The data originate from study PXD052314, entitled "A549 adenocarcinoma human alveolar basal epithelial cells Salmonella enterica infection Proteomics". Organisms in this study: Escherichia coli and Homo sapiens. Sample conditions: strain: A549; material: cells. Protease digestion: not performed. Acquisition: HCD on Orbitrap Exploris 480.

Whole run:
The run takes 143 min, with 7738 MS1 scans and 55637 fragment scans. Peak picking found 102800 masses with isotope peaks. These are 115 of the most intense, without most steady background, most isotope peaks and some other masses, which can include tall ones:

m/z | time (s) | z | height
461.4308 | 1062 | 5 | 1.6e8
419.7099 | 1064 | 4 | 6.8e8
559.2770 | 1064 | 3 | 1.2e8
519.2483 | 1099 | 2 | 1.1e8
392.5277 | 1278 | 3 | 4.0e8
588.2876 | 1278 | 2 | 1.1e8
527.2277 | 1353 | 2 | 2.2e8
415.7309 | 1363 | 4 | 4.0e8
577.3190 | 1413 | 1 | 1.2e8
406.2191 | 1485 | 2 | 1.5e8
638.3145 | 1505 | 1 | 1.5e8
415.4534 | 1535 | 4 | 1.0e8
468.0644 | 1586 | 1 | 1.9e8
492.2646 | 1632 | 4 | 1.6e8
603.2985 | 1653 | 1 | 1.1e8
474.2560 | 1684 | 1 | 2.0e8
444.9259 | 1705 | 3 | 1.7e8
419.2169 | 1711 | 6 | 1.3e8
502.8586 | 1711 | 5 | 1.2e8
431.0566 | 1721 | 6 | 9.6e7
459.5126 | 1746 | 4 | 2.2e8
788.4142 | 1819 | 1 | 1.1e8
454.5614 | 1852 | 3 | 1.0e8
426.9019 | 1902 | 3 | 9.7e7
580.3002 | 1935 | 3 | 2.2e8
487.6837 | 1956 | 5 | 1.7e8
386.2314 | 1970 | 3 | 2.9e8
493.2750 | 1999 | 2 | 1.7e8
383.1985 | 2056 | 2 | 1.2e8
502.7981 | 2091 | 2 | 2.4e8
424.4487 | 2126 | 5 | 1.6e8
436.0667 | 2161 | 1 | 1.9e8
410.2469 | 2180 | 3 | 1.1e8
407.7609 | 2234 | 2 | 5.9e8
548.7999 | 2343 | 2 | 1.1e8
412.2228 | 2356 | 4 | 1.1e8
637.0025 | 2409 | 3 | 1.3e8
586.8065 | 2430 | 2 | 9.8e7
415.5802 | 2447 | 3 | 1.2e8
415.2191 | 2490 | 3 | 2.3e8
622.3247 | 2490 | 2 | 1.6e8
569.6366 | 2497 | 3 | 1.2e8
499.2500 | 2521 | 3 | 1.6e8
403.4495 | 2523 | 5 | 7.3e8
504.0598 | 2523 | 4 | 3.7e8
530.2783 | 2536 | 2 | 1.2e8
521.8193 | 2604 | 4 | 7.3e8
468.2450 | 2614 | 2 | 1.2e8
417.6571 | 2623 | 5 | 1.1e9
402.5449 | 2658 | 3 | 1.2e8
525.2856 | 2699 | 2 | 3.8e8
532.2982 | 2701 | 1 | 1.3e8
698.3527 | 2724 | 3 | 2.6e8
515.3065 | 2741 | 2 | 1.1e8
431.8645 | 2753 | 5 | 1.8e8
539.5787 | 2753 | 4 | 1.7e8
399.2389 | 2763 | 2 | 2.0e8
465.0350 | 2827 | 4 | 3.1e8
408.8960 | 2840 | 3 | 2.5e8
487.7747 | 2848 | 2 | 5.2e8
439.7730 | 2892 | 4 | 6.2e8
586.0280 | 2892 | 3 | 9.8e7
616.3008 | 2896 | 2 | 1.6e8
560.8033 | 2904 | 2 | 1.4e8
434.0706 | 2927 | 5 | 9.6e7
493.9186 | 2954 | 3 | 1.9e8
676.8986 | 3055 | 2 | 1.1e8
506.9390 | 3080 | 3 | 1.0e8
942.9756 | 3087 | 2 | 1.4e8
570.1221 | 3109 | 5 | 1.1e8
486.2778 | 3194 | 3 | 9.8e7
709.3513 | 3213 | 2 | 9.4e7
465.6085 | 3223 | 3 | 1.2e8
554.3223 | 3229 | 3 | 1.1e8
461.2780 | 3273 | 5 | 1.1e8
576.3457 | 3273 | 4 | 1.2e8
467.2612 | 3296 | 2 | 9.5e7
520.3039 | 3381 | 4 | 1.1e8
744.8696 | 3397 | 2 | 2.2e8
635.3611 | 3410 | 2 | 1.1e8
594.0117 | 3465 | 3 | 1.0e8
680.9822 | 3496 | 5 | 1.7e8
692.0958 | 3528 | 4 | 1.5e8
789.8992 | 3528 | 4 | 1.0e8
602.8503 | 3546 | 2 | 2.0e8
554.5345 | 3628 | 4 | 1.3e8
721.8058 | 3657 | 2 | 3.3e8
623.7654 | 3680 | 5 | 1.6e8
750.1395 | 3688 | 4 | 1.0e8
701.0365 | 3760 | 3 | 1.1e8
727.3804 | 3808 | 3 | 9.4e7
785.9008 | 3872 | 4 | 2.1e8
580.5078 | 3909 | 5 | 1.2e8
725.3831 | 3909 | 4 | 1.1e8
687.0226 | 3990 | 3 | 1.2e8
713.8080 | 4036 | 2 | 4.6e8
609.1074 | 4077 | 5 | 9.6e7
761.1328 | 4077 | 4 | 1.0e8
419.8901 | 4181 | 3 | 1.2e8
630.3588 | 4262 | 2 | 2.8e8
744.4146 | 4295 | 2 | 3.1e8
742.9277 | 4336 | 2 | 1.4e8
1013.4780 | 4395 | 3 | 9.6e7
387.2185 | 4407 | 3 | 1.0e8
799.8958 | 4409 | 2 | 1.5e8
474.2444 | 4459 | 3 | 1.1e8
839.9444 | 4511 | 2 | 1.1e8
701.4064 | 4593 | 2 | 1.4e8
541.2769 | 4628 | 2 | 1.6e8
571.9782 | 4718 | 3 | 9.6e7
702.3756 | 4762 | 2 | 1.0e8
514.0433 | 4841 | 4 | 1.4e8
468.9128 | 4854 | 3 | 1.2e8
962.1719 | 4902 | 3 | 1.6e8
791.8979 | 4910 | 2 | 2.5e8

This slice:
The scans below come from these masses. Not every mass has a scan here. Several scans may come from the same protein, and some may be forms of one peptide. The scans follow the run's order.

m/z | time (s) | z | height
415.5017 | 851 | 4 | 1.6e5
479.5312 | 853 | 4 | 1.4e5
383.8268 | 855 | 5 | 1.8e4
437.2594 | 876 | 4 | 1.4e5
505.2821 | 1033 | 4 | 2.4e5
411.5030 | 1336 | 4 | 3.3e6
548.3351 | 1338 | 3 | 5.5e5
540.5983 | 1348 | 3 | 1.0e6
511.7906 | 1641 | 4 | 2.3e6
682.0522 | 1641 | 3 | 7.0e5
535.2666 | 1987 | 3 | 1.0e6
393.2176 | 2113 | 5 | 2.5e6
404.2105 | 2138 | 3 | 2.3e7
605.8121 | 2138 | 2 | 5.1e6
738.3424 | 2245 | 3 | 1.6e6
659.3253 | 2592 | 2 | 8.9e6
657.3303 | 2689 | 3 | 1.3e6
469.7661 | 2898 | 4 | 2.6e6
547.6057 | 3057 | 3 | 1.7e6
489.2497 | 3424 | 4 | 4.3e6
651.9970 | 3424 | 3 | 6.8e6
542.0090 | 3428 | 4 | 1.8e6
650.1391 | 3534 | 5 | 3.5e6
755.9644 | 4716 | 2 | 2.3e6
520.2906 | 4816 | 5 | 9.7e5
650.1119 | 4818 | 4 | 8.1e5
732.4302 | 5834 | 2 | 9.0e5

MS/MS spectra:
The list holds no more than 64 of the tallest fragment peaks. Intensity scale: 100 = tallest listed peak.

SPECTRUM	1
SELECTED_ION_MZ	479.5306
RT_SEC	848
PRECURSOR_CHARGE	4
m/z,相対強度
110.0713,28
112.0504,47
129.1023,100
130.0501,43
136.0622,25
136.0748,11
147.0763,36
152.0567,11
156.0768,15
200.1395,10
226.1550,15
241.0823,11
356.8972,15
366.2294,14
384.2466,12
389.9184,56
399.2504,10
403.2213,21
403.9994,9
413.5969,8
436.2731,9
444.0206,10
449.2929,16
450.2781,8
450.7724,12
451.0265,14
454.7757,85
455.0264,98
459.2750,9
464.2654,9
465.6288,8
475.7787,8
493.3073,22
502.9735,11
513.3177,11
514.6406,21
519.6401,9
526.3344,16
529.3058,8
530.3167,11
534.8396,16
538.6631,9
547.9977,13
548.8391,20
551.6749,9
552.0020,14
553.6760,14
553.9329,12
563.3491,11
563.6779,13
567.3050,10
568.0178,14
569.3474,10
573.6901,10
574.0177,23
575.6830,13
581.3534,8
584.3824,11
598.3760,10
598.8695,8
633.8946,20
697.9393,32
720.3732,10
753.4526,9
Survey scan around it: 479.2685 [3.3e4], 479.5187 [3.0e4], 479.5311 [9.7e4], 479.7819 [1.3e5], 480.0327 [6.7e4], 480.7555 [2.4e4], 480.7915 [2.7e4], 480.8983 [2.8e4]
Peaks accounted for: 147.0763 [y1+], 720.3732 [y6+], 449.2929 [b7++], 513.3177 [b8++], 548.8391 [b9++], 366.2294 [b9+++], 598.3760 [b10++], 399.2504 [b10+++], 633.8946 [b11++], 697.9393 [b12++], 465.6288 [b12+++], 514.6406 [b13+++], 130.0501 [y1-NH3+]
Top candidate: KRRSQLKQAVAKM(ox)VQQ
How sure: very strong

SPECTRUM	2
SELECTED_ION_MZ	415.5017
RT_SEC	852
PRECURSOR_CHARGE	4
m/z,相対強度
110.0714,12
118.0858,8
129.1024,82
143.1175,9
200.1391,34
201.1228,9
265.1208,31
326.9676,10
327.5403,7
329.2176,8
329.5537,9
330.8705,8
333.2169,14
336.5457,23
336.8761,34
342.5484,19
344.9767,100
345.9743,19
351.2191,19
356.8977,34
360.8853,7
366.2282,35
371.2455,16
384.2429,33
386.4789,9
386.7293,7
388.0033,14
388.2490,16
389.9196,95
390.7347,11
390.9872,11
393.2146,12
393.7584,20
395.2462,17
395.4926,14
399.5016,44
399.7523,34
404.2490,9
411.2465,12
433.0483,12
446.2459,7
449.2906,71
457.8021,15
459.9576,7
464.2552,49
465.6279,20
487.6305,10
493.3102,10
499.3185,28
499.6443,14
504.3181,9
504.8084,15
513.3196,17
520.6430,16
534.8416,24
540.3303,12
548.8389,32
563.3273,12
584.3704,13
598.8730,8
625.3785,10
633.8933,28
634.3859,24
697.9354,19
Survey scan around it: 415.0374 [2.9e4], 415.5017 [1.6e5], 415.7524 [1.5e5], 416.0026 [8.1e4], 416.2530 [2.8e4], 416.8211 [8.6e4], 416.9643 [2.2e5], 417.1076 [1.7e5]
Relative to scan 1, the neutral mass is about 256.12 Da lighter. Shared peaks include that scan's b7++, b8++, b9++, b9+++, b11++, b12++ and b12+++. Moved by the same mass: scan 1's y6+ to 464.2552 (y4+ here).
Peaks accounted for: 118.0858 [y1+], 265.1208 [y2+], 393.2146 [y3+], 464.2552 [y4+], 563.3273 [y5+], 449.2906 [b7++], 513.3196 [b8++], 342.5484 [b8+++], 548.8389 [b9++], 366.2282 [b9+++], 633.8933 [b11++], 697.9354 [b12++], 465.6279 [b12+++], 201.1228 [y2-CH4SO+], 329.2176 [y3-CH4SO+], 446.2459 [y4-H2O+], 504.3181 [b8-H2O++], 504.8084 [b8-NH3++], 540.3303 [b9-NH3++], 625.3785 [b11-NH3++], 399.5016 [precursor-CH4SO++++], 411.2465 [precursor-NH3++++], 399.7523 [precursor-CH4SO++++ 13C]
Top candidate: KRRSQLKQAVAKM(ox)V
How sure: very strong

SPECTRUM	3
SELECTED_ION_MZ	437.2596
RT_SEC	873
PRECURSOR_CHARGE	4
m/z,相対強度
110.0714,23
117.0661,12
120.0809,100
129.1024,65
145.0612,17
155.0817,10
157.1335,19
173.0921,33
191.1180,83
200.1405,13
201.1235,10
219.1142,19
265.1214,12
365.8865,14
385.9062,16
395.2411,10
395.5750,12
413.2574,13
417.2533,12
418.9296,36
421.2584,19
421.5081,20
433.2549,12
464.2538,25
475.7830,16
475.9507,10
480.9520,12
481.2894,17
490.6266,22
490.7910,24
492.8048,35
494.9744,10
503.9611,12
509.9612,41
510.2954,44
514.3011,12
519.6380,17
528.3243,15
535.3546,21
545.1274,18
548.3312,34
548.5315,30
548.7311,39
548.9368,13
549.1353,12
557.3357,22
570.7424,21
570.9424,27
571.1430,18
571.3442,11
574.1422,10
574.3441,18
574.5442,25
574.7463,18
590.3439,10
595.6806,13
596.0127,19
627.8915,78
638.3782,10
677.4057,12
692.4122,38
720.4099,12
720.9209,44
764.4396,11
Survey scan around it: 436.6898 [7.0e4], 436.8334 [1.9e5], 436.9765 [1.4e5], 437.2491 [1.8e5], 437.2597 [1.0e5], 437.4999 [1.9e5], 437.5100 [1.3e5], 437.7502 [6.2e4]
Relative to scan 2, this peptide measures about 87.03 Da heavier. Recurring here: scan 2's y2+ and y4+. Moved by the same mass, divided by the ion's charge: scan 2's b7++ to 492.8048 (b8++ here), b9+++ to 395.2411 (b10+++ here), b11++ to 677.4057 (b12++ here).
Peaks accounted for: 265.1214 [y2+], 464.2538 [y4+], 492.8048 [b8++], 395.2411 [b10+++], 677.4057 [b12++], 201.1235 [y2-CH4SO+], 421.2584 [precursor-CH4SO++++], 395.5750 [b10+++ 13C], 421.5081 [precursor-CH4SO++++ 13C]
Top candidate: SKRRSQLKQAVAKM(ox)V
How sure: strong

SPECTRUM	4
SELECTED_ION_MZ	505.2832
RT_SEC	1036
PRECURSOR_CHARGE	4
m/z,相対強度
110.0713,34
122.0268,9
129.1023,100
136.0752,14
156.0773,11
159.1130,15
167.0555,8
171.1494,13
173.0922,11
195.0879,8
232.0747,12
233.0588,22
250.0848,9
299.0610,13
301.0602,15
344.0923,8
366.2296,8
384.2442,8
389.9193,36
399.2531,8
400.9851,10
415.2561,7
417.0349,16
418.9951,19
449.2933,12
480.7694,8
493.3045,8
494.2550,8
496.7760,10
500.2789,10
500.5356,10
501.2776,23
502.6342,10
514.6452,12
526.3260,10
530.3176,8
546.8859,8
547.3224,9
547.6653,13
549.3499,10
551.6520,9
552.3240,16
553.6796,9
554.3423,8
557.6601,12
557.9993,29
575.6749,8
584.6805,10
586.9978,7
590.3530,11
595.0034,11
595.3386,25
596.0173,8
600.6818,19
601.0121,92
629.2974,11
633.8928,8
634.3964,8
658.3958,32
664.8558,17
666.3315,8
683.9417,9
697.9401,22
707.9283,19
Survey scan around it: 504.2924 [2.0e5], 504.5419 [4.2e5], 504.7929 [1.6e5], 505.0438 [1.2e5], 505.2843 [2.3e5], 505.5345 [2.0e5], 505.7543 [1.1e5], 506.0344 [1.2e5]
Against scan 1, this peptide measures about 103.01 Da heavier. Shared peaks include that scan's b7++, b9+++, b10+++, b11++, b12++ and b13+++. Shifted by that mass: scan 1's y1+ to 250.0848 (y2+ here).
Peaks accounted for: 122.0268 [y1+], 250.0848 [y2+], 449.2933 [b7++], 366.2296 [b9+++], 399.2531 [b10+++], 633.8928 [b11++], 697.9401 [b12++], 514.6452 [b13+++], 547.6653 [b14+++], 590.3530 [b15+++], 232.0747 [y2-H2O+], 233.0588 [y2-NH3+], 634.3964 [b11++ 13C]
Top candidate: KRRSQLKQAVAKM(ox)VQQC
How sure: strong

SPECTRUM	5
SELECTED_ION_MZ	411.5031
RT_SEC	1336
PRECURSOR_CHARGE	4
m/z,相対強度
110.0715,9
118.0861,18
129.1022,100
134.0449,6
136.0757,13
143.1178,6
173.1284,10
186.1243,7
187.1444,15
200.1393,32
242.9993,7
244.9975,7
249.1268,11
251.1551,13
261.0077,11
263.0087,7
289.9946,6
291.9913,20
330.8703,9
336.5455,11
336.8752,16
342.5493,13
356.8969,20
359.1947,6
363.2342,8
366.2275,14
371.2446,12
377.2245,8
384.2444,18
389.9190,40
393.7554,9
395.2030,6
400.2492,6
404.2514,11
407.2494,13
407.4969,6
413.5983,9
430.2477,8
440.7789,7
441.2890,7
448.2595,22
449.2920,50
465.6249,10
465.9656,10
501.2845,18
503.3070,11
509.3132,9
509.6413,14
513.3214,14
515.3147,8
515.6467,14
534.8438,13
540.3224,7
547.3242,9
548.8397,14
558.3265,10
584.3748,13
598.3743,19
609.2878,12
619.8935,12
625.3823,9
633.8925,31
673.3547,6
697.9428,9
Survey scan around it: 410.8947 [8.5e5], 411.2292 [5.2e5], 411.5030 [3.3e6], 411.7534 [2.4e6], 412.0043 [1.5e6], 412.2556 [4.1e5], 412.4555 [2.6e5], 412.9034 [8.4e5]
Relative to scan 2, this peptide measures about 15.99 Da lighter. The peaks in common include that scan's b8++, b8+++, b9++, b9+++, b11++, b12++, b12+++ and y1+. Shifted by that mass: scan 2's y2+ to 249.1268, y3+ to 377.2245, y4+ to 448.2595, y5+ to 547.3242.
Peaks accounted for: 118.0861 [y1+], 249.1268 [y2+], 377.2245 [y3+], 448.2595 [y4+], 547.3242 [y5+], 449.2920 [b7++], 513.3214 [b8++], 342.5493 [b8+++], 548.8397 [b9++], 366.2275 [b9+++], 598.3743 [b10++], 633.8925 [b11++], 697.9428 [b12++], 465.6249 [b12+++], 509.3132 [b13+++], 430.2477 [y4-H2O+], 440.7789 [b7-NH3++], 540.3224 [b9-NH3++], 625.3823 [b11-NH3++], 407.2494 [precursor-NH3++++], 407.4969 [precursor-NH3++++ 13C]
Top candidate: KRRSQLKQAVAKMV
How sure: very strong

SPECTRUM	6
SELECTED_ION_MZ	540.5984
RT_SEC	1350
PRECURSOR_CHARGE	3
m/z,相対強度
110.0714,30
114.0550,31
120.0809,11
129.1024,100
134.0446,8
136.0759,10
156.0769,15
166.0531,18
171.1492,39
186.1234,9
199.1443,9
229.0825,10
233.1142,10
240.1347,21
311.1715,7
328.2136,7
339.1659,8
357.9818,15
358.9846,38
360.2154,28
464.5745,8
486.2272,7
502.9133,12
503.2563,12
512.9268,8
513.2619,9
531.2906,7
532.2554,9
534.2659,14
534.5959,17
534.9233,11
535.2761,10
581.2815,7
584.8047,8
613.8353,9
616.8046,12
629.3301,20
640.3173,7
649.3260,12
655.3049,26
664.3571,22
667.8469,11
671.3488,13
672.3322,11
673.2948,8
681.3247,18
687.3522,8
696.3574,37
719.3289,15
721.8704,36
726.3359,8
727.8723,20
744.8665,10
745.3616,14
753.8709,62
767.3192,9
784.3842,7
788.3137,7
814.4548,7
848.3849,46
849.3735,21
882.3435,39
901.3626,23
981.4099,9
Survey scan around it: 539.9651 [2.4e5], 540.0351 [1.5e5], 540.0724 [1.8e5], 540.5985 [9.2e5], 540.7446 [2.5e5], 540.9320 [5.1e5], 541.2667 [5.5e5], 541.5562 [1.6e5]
Peaks accounted for: 166.0531 [y1+], 360.2154 [y6++], 667.8469 [y12++], 696.3574 [y13++], 464.5745 [y13+++], 753.8709 [y14++], 502.9133 [y14+++], 114.0550 [b1+], 229.0825 [b2+], 901.3626 [b9+], 727.8723 [b14++], 328.2136 [y6-CH4SO++], 664.3571 [y13-CH4SO++], 687.3522 [y13-H2O++], 721.8704 [y14-CH4SO++], 744.8665 [y14-H2O++], 745.3616 [y14-NH3++], 655.3049 [b13-NH3++], 534.5959 [precursor-H2O+++], 534.9233 [precursor-NH3+++]
Top candidate: (ac)-ADGGSERADGRIVKM(ox)
How sure: strong

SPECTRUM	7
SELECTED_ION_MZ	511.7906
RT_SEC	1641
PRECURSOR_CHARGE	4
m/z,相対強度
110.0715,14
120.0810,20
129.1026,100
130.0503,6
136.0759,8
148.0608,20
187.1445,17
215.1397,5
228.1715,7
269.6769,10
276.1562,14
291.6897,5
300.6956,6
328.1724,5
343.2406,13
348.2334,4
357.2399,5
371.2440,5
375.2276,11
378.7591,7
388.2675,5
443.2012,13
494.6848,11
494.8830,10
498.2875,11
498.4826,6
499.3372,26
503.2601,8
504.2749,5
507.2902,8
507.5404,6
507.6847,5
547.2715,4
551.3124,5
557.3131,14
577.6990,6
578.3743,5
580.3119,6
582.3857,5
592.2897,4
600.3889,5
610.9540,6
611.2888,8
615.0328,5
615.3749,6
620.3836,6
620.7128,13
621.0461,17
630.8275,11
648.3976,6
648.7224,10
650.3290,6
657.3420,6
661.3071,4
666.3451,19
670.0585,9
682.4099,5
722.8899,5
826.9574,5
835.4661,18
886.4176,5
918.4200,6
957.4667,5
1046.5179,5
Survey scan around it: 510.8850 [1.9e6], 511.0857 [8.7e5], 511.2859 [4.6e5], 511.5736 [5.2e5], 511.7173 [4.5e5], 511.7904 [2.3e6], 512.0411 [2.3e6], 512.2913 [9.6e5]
Peaks accounted for: 148.0608 [y1+], 276.1562 [y2+], 375.2276 [y3+], 547.2715 [y5+], 661.3071 [y6+], 918.4200 [y8+], 1046.5179 [y9+], 580.3119 [y10++], 630.8275 [y11++], 666.3451 [y12++], 722.8899 [y13++], 371.2440 [b3+], 499.3372 [b4+], 600.3889 [b5+], 300.6956 [b5++], 357.2399 [b6++], 835.4661 [b15++], 557.3131 [b15+++], 130.0503 [y1-H2O+], 657.3420 [y12-H2O++], 291.6897 [b5-H2O++], 348.2334 [b6-H2O++], 826.9574 [b15-NH3++], 343.2406 [a3+], 507.2902 [precursor-H2O++++], 507.5404 [precursor-NH3++++]
Top candidate: RLTKTLATIKEQNGDVKE
How sure: very strong

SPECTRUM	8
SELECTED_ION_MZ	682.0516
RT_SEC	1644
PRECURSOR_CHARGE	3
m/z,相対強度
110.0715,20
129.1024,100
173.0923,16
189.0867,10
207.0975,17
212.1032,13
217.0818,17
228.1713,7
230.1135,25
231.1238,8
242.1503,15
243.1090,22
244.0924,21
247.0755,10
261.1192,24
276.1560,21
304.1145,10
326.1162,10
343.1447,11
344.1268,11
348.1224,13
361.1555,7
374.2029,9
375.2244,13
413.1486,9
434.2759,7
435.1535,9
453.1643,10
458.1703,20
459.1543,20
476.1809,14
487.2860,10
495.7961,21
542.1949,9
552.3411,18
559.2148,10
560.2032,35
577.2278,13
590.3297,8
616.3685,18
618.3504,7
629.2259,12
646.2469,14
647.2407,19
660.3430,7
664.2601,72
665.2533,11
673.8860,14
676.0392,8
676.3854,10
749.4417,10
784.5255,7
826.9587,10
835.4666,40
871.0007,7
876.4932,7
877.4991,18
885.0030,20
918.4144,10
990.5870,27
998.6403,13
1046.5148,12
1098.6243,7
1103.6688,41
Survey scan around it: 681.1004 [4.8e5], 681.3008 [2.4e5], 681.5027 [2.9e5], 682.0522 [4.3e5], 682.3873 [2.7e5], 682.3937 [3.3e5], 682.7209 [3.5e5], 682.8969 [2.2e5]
The same neutral mass as scan 7, in a different charge state and at about the same time. Recurring here: that scan's b15++, y2+, y3+, y8+ and y9+.
Peaks accounted for: 276.1560 [y2+], 375.2244 [y3+], 918.4144 [y8+], 1046.5148 [y9+], 998.6403 [b9+], 749.4417 [b13++], 835.4666 [b15++], 885.0030 [b16++], 434.2759 [b8-H2O++], 826.9587 [b15-NH3++], 876.4932 [b16-NH3++]
Top candidate: RLTKTLATIKEQNGDVKE
How sure: strong

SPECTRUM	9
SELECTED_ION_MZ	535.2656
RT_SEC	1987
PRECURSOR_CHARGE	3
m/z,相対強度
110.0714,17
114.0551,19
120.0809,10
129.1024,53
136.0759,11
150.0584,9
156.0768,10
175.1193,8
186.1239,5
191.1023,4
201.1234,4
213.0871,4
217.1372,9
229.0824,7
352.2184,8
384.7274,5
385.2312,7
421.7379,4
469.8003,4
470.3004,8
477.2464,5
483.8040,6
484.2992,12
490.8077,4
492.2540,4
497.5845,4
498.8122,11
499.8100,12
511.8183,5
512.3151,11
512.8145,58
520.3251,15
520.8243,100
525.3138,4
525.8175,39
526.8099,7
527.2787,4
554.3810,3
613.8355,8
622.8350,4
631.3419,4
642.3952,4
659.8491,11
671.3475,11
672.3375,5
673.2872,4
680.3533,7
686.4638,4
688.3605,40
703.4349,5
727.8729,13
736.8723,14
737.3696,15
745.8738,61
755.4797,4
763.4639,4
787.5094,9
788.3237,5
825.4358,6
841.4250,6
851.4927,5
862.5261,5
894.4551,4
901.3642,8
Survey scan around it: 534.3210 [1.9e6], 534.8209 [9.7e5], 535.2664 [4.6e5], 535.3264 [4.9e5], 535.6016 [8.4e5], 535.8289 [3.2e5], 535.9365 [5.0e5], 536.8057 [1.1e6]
Against scan 6, this peptide measures about 16.00 Da lighter. Shared peaks include scan 6's b1+, b2+, b9+ and b14++. Shifted by that mass, divided by the ion's charge: that scan's y1+ to 150.0584, y6++ to 352.2184, y12++ to 659.8491, y13++ to 688.3605, y14++ to 745.8738.
Peaks accounted for: 150.0584 [y1+], 703.4349 [y6+], 352.2184 [y6++], 631.3419 [y11++], 659.8491 [y12++], 688.3605 [y13++], 745.8738 [y14++], 497.5845 [y14+++], 114.0551 [b1+], 229.0824 [b2+], 901.3642 [b9+], 727.8729 [b14++], 736.8723 [y14-H2O++], 737.3696 [y14-H2O++ 13C]
Top candidate: (ac)-ADGGSERADGRIVKM
How sure: strong

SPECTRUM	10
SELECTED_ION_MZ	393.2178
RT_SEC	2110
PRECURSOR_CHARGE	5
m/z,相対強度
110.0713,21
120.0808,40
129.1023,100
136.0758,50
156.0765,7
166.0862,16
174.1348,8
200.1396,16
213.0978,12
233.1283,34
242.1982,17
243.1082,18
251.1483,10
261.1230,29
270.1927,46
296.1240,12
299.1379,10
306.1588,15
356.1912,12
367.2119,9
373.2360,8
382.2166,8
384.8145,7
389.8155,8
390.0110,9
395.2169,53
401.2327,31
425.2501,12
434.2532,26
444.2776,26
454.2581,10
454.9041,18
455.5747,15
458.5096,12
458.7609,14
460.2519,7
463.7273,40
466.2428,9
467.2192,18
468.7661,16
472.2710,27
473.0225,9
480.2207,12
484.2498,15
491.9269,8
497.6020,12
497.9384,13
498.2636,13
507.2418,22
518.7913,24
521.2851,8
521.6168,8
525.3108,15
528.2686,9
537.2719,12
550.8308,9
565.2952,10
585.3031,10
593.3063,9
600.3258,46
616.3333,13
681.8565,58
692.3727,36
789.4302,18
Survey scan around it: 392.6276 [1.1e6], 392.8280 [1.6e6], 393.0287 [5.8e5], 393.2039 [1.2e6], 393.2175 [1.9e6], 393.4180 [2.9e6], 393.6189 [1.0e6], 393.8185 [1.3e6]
Peaks accounted for: 306.1588 [y2+], 434.2532 [y3+], 565.2952 [y4+], 518.7913 [y8++], 600.3258 [y9++], 681.8565 [y10++], 454.9041 [y10+++], 497.6020 [y11+++], 521.2851 [y12+++], 270.1927 [b2+], 401.2327 [b3+], 472.2710 [b4+], 382.2166 [b6++], 395.2169 [b9+++], 454.2581 [b4-H2O+], 242.1982 [a2+], 373.2360 [a3+], 444.2776 [a4+], 389.8155 [precursor-NH3^5], 136.0758 [Imm-Y], 497.9384 [y11+++ 13C], 521.6168 [y12+++ 13C]
Top candidate: RIMAKYYTRITMKRM
How sure: very strong

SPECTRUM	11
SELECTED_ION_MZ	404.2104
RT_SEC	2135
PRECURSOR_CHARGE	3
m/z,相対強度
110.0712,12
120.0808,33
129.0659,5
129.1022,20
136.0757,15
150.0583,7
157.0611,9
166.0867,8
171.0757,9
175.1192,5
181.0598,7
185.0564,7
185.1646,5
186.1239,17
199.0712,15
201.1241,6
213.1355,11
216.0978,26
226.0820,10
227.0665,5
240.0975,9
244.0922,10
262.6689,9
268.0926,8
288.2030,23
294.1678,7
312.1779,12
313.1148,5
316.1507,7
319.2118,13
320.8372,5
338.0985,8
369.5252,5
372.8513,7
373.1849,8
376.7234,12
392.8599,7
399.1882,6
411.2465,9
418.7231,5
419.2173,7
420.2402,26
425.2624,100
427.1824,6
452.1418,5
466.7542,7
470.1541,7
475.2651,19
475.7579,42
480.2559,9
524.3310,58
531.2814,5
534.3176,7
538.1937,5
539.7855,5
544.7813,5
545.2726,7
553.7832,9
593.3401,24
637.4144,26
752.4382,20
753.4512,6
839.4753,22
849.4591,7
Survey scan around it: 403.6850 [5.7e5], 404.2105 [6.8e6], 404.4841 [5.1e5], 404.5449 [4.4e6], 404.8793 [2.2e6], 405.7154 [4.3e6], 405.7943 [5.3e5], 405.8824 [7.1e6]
Peaks accounted for: 288.2030 [y2+], 425.2624 [y3+], 213.1355 [y3++], 524.3310 [y4+], 262.6689 [y4++], 637.4144 [y5+], 319.2118 [y5++], 752.4382 [y6+], 376.7234 [y6++], 839.4753 [y7+], 420.2402 [y7++], 244.0922 [b2+], 475.2651 [y8-H2O++], 475.7579 [y8-NH3++], 539.7855 [y9-H2O++], 226.0820 [b2-H2O+], 227.0665 [b2-NH3+], 216.0978 [a2+], 294.1678 [int. HR], 316.1507 [int. SDL], 110.0712 [Imm-H]
Top candidate: NEQSDLVHRI
How sure: very strong

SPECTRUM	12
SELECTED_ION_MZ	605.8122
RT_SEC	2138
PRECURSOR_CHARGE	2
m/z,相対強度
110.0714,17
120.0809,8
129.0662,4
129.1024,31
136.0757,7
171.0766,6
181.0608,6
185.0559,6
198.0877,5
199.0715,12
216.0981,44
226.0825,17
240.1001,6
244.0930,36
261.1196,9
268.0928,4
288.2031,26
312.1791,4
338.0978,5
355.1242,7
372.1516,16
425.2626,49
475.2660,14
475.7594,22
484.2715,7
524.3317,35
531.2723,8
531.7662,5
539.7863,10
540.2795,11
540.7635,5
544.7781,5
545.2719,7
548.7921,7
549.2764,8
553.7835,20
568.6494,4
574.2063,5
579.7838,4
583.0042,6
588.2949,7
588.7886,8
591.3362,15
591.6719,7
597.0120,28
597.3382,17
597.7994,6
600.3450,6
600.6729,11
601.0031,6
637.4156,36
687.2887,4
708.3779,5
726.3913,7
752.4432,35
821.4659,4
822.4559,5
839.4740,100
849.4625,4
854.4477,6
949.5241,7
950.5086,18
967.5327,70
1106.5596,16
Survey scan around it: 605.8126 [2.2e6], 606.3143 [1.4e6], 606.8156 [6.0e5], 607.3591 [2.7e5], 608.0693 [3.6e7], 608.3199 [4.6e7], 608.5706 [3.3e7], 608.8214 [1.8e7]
The same neutral mass as scan 11, at another charge and at about the same time. The peaks in common include that scan's b2+, y2+, y3+, y4+, y5+, y6+ and y7+.
Peaks accounted for: 288.2031 [y2+], 425.2626 [y3+], 524.3317 [y4+], 637.4156 [y5+], 752.4432 [y6+], 839.4740 [y7+], 967.5327 [y8+], 484.2715 [y8++], 548.7921 [y9++], 244.0930 [b2+], 372.1516 [b3+], 574.2063 [b5+], 687.2887 [b6+], 821.4659 [y7-H2O+], 949.5241 [y8-H2O+], 950.5086 [y8-NH3+], 475.2660 [y8-H2O++], 475.7594 [y8-NH3++], 539.7863 [y9-H2O++], 540.2795 [y9-NH3++], 226.0825 [b2-H2O+], 355.1242 [b3-NH3+], 216.0981 [a2+], 110.0714 [Imm-H]
Top candidate: NEQSDLVHRI
How sure: very strong

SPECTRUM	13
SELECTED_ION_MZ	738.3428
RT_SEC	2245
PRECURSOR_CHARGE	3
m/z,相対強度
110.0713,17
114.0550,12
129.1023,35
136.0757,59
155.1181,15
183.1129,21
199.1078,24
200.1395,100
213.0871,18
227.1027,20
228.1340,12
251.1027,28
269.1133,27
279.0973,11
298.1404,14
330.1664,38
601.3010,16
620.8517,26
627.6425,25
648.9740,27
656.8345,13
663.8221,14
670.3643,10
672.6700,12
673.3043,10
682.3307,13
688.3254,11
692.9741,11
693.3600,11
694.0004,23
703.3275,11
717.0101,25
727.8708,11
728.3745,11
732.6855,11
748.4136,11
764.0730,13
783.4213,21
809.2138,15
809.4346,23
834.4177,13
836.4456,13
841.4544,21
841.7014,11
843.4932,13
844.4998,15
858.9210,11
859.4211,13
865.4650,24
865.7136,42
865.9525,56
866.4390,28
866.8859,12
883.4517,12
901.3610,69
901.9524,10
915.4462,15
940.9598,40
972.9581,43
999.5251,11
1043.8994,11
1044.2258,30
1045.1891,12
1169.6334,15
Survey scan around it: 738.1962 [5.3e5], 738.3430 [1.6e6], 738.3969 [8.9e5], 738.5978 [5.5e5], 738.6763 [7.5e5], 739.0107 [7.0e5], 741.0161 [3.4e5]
Compared with scan 6, the neutral mass is about 593.23 Da heavier. Shared peaks include scan 6's b1+, b9+ and b14++. Shifted by that mass, divided by the ion's charge: that scan's y6++ to 656.8345 (y11++ here).
Peaks accounted for: 269.1133 [y2+], 656.8345 [y11++], 114.0550 [b1+], 901.3610 [b9+], 663.8221 [b13++], 727.8708 [b14++], 915.4462 [b17++], 972.9581 [b18++], 251.1027 [y2-H2O+], 717.0101 [precursor-CH4SO+++], 136.0757 [Imm-Y], 728.3745 [b14++ 13C]
Top candidate: (ac)-ADGGSERADGRIVKM(ox)EVDYS
How sure: strong

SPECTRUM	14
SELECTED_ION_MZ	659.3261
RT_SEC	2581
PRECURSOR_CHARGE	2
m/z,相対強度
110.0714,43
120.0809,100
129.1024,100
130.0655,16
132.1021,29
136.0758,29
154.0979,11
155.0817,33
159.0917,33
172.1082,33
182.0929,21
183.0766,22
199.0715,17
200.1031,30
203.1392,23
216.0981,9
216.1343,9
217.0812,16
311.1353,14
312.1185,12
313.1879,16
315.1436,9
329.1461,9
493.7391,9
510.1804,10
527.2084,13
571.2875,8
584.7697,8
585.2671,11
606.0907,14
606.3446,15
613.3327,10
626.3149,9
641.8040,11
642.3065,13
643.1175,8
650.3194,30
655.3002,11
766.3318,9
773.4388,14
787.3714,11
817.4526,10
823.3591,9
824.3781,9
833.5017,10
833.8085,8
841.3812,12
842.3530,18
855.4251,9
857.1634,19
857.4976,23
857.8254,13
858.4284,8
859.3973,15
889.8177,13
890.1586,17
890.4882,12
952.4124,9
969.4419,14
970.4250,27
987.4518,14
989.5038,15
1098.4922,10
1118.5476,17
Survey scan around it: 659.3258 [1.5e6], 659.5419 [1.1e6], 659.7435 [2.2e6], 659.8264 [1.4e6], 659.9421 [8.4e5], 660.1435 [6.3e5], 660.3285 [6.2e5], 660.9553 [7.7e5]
Peaks accounted for: 132.1021 [y1+], 203.1392 [y2+], 989.5038 [y8+], 1118.5476 [y9+], 200.1031 [b2+], 329.1461 [b3+], 859.3973 [b7+], 987.4518 [b8+], 313.1879 [y3-H2O+], 182.0929 [b2-H2O+], 183.0766 [b2-NH3+], 311.1353 [b3-H2O+], 312.1185 [b3-NH3+], 527.2084 [b5-H2O+], 655.3002 [b6-H2O+], 841.3812 [b7-H2O+], 969.4419 [b8-H2O+], 970.4250 [b8-NH3+], 1098.4922 [b9-NH3+], 584.7697 [b10-H2O++], 585.2671 [b10-NH3++], 172.1082 [a2+], 650.3194 [precursor-H2O++], 159.0917 [Imm-W]
Top candidate: QAESEKWQQAL
How sure: very strong

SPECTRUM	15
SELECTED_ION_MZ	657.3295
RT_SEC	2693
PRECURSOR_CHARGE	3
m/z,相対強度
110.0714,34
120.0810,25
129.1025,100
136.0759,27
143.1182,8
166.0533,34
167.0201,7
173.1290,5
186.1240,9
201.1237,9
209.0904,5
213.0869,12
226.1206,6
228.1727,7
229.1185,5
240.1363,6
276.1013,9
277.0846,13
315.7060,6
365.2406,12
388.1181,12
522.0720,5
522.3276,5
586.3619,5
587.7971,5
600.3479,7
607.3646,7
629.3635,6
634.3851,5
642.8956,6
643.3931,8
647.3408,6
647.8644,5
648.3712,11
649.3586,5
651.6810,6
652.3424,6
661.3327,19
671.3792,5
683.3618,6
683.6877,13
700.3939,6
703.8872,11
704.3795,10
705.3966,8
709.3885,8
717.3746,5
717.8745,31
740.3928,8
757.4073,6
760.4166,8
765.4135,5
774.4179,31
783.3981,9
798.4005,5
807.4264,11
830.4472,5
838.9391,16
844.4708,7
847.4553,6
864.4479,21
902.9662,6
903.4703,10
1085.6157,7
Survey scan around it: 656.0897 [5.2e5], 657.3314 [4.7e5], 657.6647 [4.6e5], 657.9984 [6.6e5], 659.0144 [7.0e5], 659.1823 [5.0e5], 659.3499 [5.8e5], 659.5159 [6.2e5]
Peaks accounted for: 166.0533 [y1+], 276.1013 [b3+], 661.3327 [b6+], 587.7971 [b10++], 717.8745 [b12++], 774.4179 [b13++], 838.9391 [b14++], 902.9662 [b15++], 277.0846 [y2-NH3+], 765.4135 [b13-H2O++], 120.0810 [Imm-F], 903.4703 [b15++ 13C]
Top candidate: GSMEKKERVEFILEQM(ox)
How sure: strong

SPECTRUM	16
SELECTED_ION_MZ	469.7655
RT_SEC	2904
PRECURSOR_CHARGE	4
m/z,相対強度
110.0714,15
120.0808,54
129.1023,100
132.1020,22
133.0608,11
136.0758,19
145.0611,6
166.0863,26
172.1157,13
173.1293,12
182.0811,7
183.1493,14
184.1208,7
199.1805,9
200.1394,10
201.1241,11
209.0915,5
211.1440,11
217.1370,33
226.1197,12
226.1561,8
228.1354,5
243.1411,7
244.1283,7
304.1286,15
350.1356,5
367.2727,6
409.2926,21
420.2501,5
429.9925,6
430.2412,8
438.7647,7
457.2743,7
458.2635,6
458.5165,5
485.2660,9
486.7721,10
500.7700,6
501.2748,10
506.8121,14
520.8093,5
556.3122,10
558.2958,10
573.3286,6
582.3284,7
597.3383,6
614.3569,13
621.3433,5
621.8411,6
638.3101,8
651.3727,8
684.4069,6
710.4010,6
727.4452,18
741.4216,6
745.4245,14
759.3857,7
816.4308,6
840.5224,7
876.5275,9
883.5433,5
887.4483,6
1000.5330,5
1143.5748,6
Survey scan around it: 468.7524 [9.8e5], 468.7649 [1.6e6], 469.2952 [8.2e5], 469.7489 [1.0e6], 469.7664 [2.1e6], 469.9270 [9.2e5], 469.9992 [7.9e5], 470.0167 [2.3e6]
Peaks accounted for: 132.1020 [y1+], 651.3727 [y5+], 876.5275 [y7+], 438.7647 [y7++], 145.0611 [b2+], 887.4483 [b8+], 1000.5330 [b9+], 500.7700 [b9++], 816.4308 [b14++], 136.0758 [Imm-Y]
Top candidate: SGDKKLEEIPKYKDLL
How sure: strong

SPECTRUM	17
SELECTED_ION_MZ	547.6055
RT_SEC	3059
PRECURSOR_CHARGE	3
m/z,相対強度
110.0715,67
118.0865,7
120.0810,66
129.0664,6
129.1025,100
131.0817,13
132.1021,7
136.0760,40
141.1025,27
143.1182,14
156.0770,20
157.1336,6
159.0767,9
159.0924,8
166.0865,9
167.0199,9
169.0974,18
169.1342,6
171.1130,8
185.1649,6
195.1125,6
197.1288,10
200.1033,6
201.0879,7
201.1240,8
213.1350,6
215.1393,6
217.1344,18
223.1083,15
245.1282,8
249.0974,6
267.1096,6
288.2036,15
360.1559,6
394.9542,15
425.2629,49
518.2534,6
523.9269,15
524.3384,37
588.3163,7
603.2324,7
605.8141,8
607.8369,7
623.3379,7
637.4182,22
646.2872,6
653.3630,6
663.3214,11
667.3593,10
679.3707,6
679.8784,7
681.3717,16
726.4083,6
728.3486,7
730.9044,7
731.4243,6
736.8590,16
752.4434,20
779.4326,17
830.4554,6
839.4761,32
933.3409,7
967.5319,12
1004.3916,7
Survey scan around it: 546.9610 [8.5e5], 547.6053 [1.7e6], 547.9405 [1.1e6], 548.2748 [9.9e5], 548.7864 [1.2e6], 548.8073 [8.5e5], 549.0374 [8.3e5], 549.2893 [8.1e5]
Compared with scan 12, this peptide measures about 430.18 Da heavier. Recurring here: scan 12's y2+, y3+, y5+, y6+, y7+ and y8+. Shifted by that mass: scan 12's b5+ to 1004.3916 (b9+ here).
Peaks accounted for: 132.1021 [y1+], 288.2036 [y2+], 425.2629 [y3+], 213.1350 [y3++], 637.4182 [y5+], 752.4434 [y6+], 839.4761 [y7+], 967.5319 [y8+], 605.8141 [y10++], 663.3214 [y11++], 736.8590 [y12++], 523.9269 [y13+++], 169.0974 [b2+], 1004.3916 [b9+], 728.3486 [y12-NH3++], 141.1025 [a2+], 217.1344 [int. PF-CO], 245.1282 [int. PF], 360.1559 [int. PFD], 110.0715 [Imm-H], 120.0810 [Imm-F]
Top candidate: APFDNEQSDLVHRI
How sure: very strong

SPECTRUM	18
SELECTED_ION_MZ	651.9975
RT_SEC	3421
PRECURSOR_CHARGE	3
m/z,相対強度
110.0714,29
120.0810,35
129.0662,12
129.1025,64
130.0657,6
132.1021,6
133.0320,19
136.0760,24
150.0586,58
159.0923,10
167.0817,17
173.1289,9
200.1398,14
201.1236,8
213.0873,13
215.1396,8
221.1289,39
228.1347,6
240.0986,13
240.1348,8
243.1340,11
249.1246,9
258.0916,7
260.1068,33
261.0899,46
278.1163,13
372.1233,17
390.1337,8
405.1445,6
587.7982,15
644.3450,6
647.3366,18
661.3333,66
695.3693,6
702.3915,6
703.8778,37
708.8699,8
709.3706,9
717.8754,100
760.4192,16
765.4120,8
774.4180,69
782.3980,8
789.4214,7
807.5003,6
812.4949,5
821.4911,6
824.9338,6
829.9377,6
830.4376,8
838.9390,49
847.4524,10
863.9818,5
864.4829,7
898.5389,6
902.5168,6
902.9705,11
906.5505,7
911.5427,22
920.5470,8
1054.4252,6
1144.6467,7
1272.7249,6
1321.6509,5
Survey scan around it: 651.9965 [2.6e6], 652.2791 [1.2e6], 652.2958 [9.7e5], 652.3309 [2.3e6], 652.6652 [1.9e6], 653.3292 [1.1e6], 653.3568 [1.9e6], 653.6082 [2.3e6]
Compared with scan 15, this peptide measures about 16.00 Da lighter. The peaks in common include scan 15's b6+, b10++, b12++, b13++, b14++ and b15++. Moved by the same mass: scan 15's y1+ to 150.0586.
Peaks accounted for: 150.0586 [y1+], 278.1163 [y2+], 647.3366 [y10++], 405.1445 [b4+], 661.3333 [b6+], 587.7982 [b10++], 1321.6509 [b11+], 717.8754 [b12++], 774.4180 [b13++], 838.9390 [b14++], 902.9705 [b15++], 260.1068 [y2-H2O+], 261.0899 [y2-NH3+], 390.1337 [y3-NH3+], 258.0916 [b3-H2O+], 708.8699 [b12-H2O++], 765.4120 [b13-H2O++], 829.9377 [b14-H2O++], 215.1396 [int. LE-CO], 243.1340 [int. LE], 120.0810 [Imm-F], 709.3706 [b12-H2O++ 13C], 830.4376 [b14-H2O++ 13C]
Top candidate: GSMEKKERVEFILEQM
How sure: very strong

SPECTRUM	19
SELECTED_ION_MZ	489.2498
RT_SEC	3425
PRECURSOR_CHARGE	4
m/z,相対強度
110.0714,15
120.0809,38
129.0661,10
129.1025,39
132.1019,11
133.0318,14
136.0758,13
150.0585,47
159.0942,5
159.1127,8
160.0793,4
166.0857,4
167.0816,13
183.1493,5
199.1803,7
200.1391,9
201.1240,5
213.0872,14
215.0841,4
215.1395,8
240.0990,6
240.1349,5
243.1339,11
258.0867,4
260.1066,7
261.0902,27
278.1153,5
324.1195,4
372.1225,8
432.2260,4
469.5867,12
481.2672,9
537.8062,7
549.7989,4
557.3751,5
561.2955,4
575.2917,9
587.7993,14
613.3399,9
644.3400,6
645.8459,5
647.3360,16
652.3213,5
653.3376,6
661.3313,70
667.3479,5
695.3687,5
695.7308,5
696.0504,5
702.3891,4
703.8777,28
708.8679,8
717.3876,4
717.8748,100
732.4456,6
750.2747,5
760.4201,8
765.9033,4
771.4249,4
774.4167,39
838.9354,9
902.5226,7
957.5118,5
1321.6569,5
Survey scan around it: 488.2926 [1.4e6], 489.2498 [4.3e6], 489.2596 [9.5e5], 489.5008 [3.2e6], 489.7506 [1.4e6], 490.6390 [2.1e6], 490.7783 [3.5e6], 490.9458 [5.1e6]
The same neutral mass as scan 18, in a different charge state and at about the same time. Shared peaks include that scan's b10++, b11+, b12++, b13++, b14++, y1+, y2+ and y10++.
Peaks accounted for: 150.0585 [y1+], 278.1153 [y2+], 647.3360 [y10++], 661.3313 [b6+], 587.7993 [b10++], 1321.6569 [b11+], 717.8748 [b12++], 774.4167 [b13++], 838.9354 [b14++], 260.1066 [y2-H2O+], 261.0902 [y2-NH3+], 652.3213 [b11-H2O++], 708.8679 [b12-H2O++], 765.9033 [b13-NH3++], 215.1395 [int. LE-CO], 243.1339 [int. LE], 120.0809 [Imm-F]
Top candidate: GSMEKKERVEFILEQM
How sure: strong

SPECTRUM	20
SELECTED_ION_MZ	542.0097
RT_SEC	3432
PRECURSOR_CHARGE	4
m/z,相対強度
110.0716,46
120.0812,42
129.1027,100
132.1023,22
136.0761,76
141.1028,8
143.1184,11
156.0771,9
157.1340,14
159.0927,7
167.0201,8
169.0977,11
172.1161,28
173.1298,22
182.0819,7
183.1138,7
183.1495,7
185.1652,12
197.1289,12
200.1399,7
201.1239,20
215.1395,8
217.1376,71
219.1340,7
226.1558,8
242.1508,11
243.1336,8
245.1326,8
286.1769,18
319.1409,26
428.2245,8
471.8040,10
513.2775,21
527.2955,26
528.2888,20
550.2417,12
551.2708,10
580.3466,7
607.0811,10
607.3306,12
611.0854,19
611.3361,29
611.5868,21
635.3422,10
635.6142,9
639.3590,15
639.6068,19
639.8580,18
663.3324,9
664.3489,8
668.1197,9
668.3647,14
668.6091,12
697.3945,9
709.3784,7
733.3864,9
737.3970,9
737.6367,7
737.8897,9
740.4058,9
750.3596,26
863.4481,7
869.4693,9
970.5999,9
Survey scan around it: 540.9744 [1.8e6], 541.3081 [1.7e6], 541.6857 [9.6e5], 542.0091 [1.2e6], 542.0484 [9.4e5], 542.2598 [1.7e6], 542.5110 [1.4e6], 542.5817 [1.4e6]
Peaks accounted for: 182.0819 [y1+], 319.1409 [y2+], 550.2417 [y4+], 663.3324 [y5+], 750.3596 [y6+], 863.4481 [y7+], 245.1326 [b2+], 217.1376 [a2+], 110.0716 [Imm-H], 136.0761 [Imm-Y]
Top candidate: MIQLDQHEGSYLSICKHY
How sure: strong

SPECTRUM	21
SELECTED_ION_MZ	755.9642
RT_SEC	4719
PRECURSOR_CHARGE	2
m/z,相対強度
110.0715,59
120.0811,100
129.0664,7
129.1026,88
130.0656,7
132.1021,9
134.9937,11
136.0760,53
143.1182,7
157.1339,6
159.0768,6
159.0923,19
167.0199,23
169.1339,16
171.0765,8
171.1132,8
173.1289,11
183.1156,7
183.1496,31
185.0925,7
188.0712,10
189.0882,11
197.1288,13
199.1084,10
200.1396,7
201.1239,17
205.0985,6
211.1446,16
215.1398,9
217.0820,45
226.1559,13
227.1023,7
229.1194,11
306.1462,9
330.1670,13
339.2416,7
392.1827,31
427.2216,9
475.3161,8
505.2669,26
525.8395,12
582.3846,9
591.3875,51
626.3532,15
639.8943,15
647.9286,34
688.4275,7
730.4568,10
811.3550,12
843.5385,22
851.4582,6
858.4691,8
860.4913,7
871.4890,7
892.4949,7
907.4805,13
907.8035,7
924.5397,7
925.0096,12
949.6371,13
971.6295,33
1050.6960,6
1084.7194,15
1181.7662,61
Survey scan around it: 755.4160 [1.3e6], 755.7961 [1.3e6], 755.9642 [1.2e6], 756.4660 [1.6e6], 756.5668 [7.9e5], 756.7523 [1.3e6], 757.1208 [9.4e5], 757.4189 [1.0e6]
Peaks accounted for: 132.1021 [y1+], 730.4568 [y6+], 843.5385 [y7+], 971.6295 [y8+], 1084.7194 [y9+], 1181.7662 [y10+], 591.3875 [y10++], 647.9286 [y11++], 217.0820 [b2+], 330.1670 [b3+], 427.2216 [b4+], 525.8395 [b9++], 582.3846 [b10++], 639.8943 [b11++], 215.1398 [y2-H2O+], 189.0882 [a2+], 339.2416 [int. PIK]
Top candidate: TDLPIKLRLIDTL
How sure: very strong

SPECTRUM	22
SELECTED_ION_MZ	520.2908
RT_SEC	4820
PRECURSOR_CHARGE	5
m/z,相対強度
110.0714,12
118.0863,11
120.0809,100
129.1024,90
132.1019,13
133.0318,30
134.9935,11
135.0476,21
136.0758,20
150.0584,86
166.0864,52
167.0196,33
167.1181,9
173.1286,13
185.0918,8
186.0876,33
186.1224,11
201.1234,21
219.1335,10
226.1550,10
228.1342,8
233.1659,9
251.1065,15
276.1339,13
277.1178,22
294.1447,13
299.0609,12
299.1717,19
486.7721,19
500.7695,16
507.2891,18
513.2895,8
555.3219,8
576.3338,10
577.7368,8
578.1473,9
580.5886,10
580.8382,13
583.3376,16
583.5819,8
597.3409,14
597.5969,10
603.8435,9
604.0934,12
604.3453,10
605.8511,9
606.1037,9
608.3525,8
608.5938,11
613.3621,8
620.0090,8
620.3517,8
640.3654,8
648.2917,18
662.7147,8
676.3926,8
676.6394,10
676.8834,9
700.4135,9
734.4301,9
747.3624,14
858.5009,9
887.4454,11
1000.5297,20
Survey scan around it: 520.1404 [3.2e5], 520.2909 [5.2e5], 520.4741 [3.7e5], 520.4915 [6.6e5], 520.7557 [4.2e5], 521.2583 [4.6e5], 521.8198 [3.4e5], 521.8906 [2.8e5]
Against scan 16, the neutral mass is about 721.38 Da heavier. The peaks in common include that scan's b8+, b9+ and b9++.
Peaks accounted for: 150.0584 [y1+], 251.1065 [y2+], 887.4454 [b8+], 1000.5297 [b9+], 500.7695 [b9++], 620.0090 [b16+++], 662.7147 [b17+++], 700.4135 [b18+++], 604.3453 [b11-H2O++], 120.0809 [Imm-F], 136.0758 [Imm-Y]
Top candidate: SGDKKLEEIPKYKDLLKLFTTM
How sure: strong

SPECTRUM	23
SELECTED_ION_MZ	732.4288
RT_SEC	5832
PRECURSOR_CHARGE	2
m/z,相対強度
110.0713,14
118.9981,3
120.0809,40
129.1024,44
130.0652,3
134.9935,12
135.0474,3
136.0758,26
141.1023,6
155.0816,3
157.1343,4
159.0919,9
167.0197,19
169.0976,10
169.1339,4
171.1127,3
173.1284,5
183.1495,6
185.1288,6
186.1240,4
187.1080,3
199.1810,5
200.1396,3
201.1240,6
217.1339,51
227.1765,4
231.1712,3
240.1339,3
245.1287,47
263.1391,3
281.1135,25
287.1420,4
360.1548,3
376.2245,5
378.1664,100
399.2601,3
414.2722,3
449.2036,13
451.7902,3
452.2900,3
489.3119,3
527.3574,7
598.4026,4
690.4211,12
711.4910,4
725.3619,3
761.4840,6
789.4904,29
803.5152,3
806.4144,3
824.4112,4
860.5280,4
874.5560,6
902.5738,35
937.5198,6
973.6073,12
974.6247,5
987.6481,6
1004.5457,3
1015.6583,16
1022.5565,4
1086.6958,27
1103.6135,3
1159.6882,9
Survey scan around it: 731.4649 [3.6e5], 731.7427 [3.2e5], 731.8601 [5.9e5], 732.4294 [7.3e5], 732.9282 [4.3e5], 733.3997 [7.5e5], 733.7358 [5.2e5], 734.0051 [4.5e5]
Peaks accounted for: 281.1135 [y2+], 378.1664 [y3+], 449.2036 [y4+], 414.2722 [b4+], 527.3574 [b5+], 690.4211 [b6+], 789.4904 [b7+], 902.5738 [b8+], 451.7902 [b8++], 1015.6583 [b9+], 1086.6958 [b10+], 360.1548 [y3-H2O+], 141.1023 [int. AP-CO], 157.1343 [int. LA-CO], 169.0976 [int. AP], 185.1288 [int. LA], 187.1080 [int. SV], 199.1810 [int. IL-CO], 217.1339 [int. PF-CO], 227.1765 [int. IL], 245.1287 [int. PF], 263.1391 [int. YV], 376.2245 [int. VLY], 399.2601 [int. SVVL], 489.3119 [int. LYVI], 120.0809 [Imm-F], 136.0758 [Imm-Y], 452.2900 [b8++ 13C]
Top candidate: KSVVLYVILAPFD
How sure: very strong

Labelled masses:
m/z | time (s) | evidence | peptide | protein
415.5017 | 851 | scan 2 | KRRSQLKQAVAKM(ox)V | PSMD12
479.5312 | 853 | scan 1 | KRRSQLKQAVAKM(ox)VQQ | PSMD12
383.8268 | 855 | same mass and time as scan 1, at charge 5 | KRRSQLKQAVAKM(ox)VQQ | PSMD12
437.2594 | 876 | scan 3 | SKRRSQLKQAVAKM(ox)V | PSMD12
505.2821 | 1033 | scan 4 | KRRSQLKQAVAKM(ox)VQQC | PSMD12
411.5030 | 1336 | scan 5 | KRRSQLKQAVAKMV | PSMD12
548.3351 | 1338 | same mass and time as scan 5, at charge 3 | KRRSQLKQAVAKMV | PSMD12
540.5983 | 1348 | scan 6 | (ac)-ADGGSERADGRIVKM(ox) | PSMD12
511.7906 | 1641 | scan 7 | RLTKTLATIKEQNGDVKE | PSMD12
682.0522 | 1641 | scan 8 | RLTKTLATIKEQNGDVKE | PSMD12
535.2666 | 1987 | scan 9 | (ac)-ADGGSERADGRIVKM | PSMD12
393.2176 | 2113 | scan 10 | RIMAKYYTRITMKRM | PSMD12
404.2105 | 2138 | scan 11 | NEQSDLVHRI | PSMD12
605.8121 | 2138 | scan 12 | NEQSDLVHRI | PSMD12
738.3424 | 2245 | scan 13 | (ac)-ADGGSERADGRIVKM(ox)EVDYS | PSMD12
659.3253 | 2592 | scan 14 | QAESEKWQQAL | PSMD12
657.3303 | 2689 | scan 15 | GSMEKKERVEFILEQM(ox) | PSMD12
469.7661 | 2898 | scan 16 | SGDKKLEEIPKYKDLL | PSMD12
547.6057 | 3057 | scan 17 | APFDNEQSDLVHRI | PSMD12
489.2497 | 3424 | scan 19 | GSMEKKERVEFILEQM | PSMD12
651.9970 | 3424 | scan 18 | GSMEKKERVEFILEQM | PSMD12
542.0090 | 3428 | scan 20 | MIQLDQHEGSYLSICKHY | PSMD12
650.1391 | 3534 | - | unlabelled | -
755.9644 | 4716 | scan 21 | TDLPIKLRLIDTL | PSMD12
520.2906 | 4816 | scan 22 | SGDKKLEEIPKYKDLLKLFTTM | PSMD12
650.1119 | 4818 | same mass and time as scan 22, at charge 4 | SGDKKLEEIPKYKDLLKLFTTM | PSMD12
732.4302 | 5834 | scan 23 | KSVVLYVILAPFD | PSMD12

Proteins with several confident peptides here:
- Scans 1, 2, 3, 4, 5, 6, 7, 8, 9, 10, 11, 12, 13, 14, 15, 16, 17, 18, 19, 20, 21, 22 and 23: 17 peptides of 26S proteasome non-ATPase regulatory subunit 12 (PSMD12, O00232). These scans cover residues 2-21, 91-108, 116-128, 144-161, 175-190, 230-247, 257-312 and 364-378 of its 456 residues.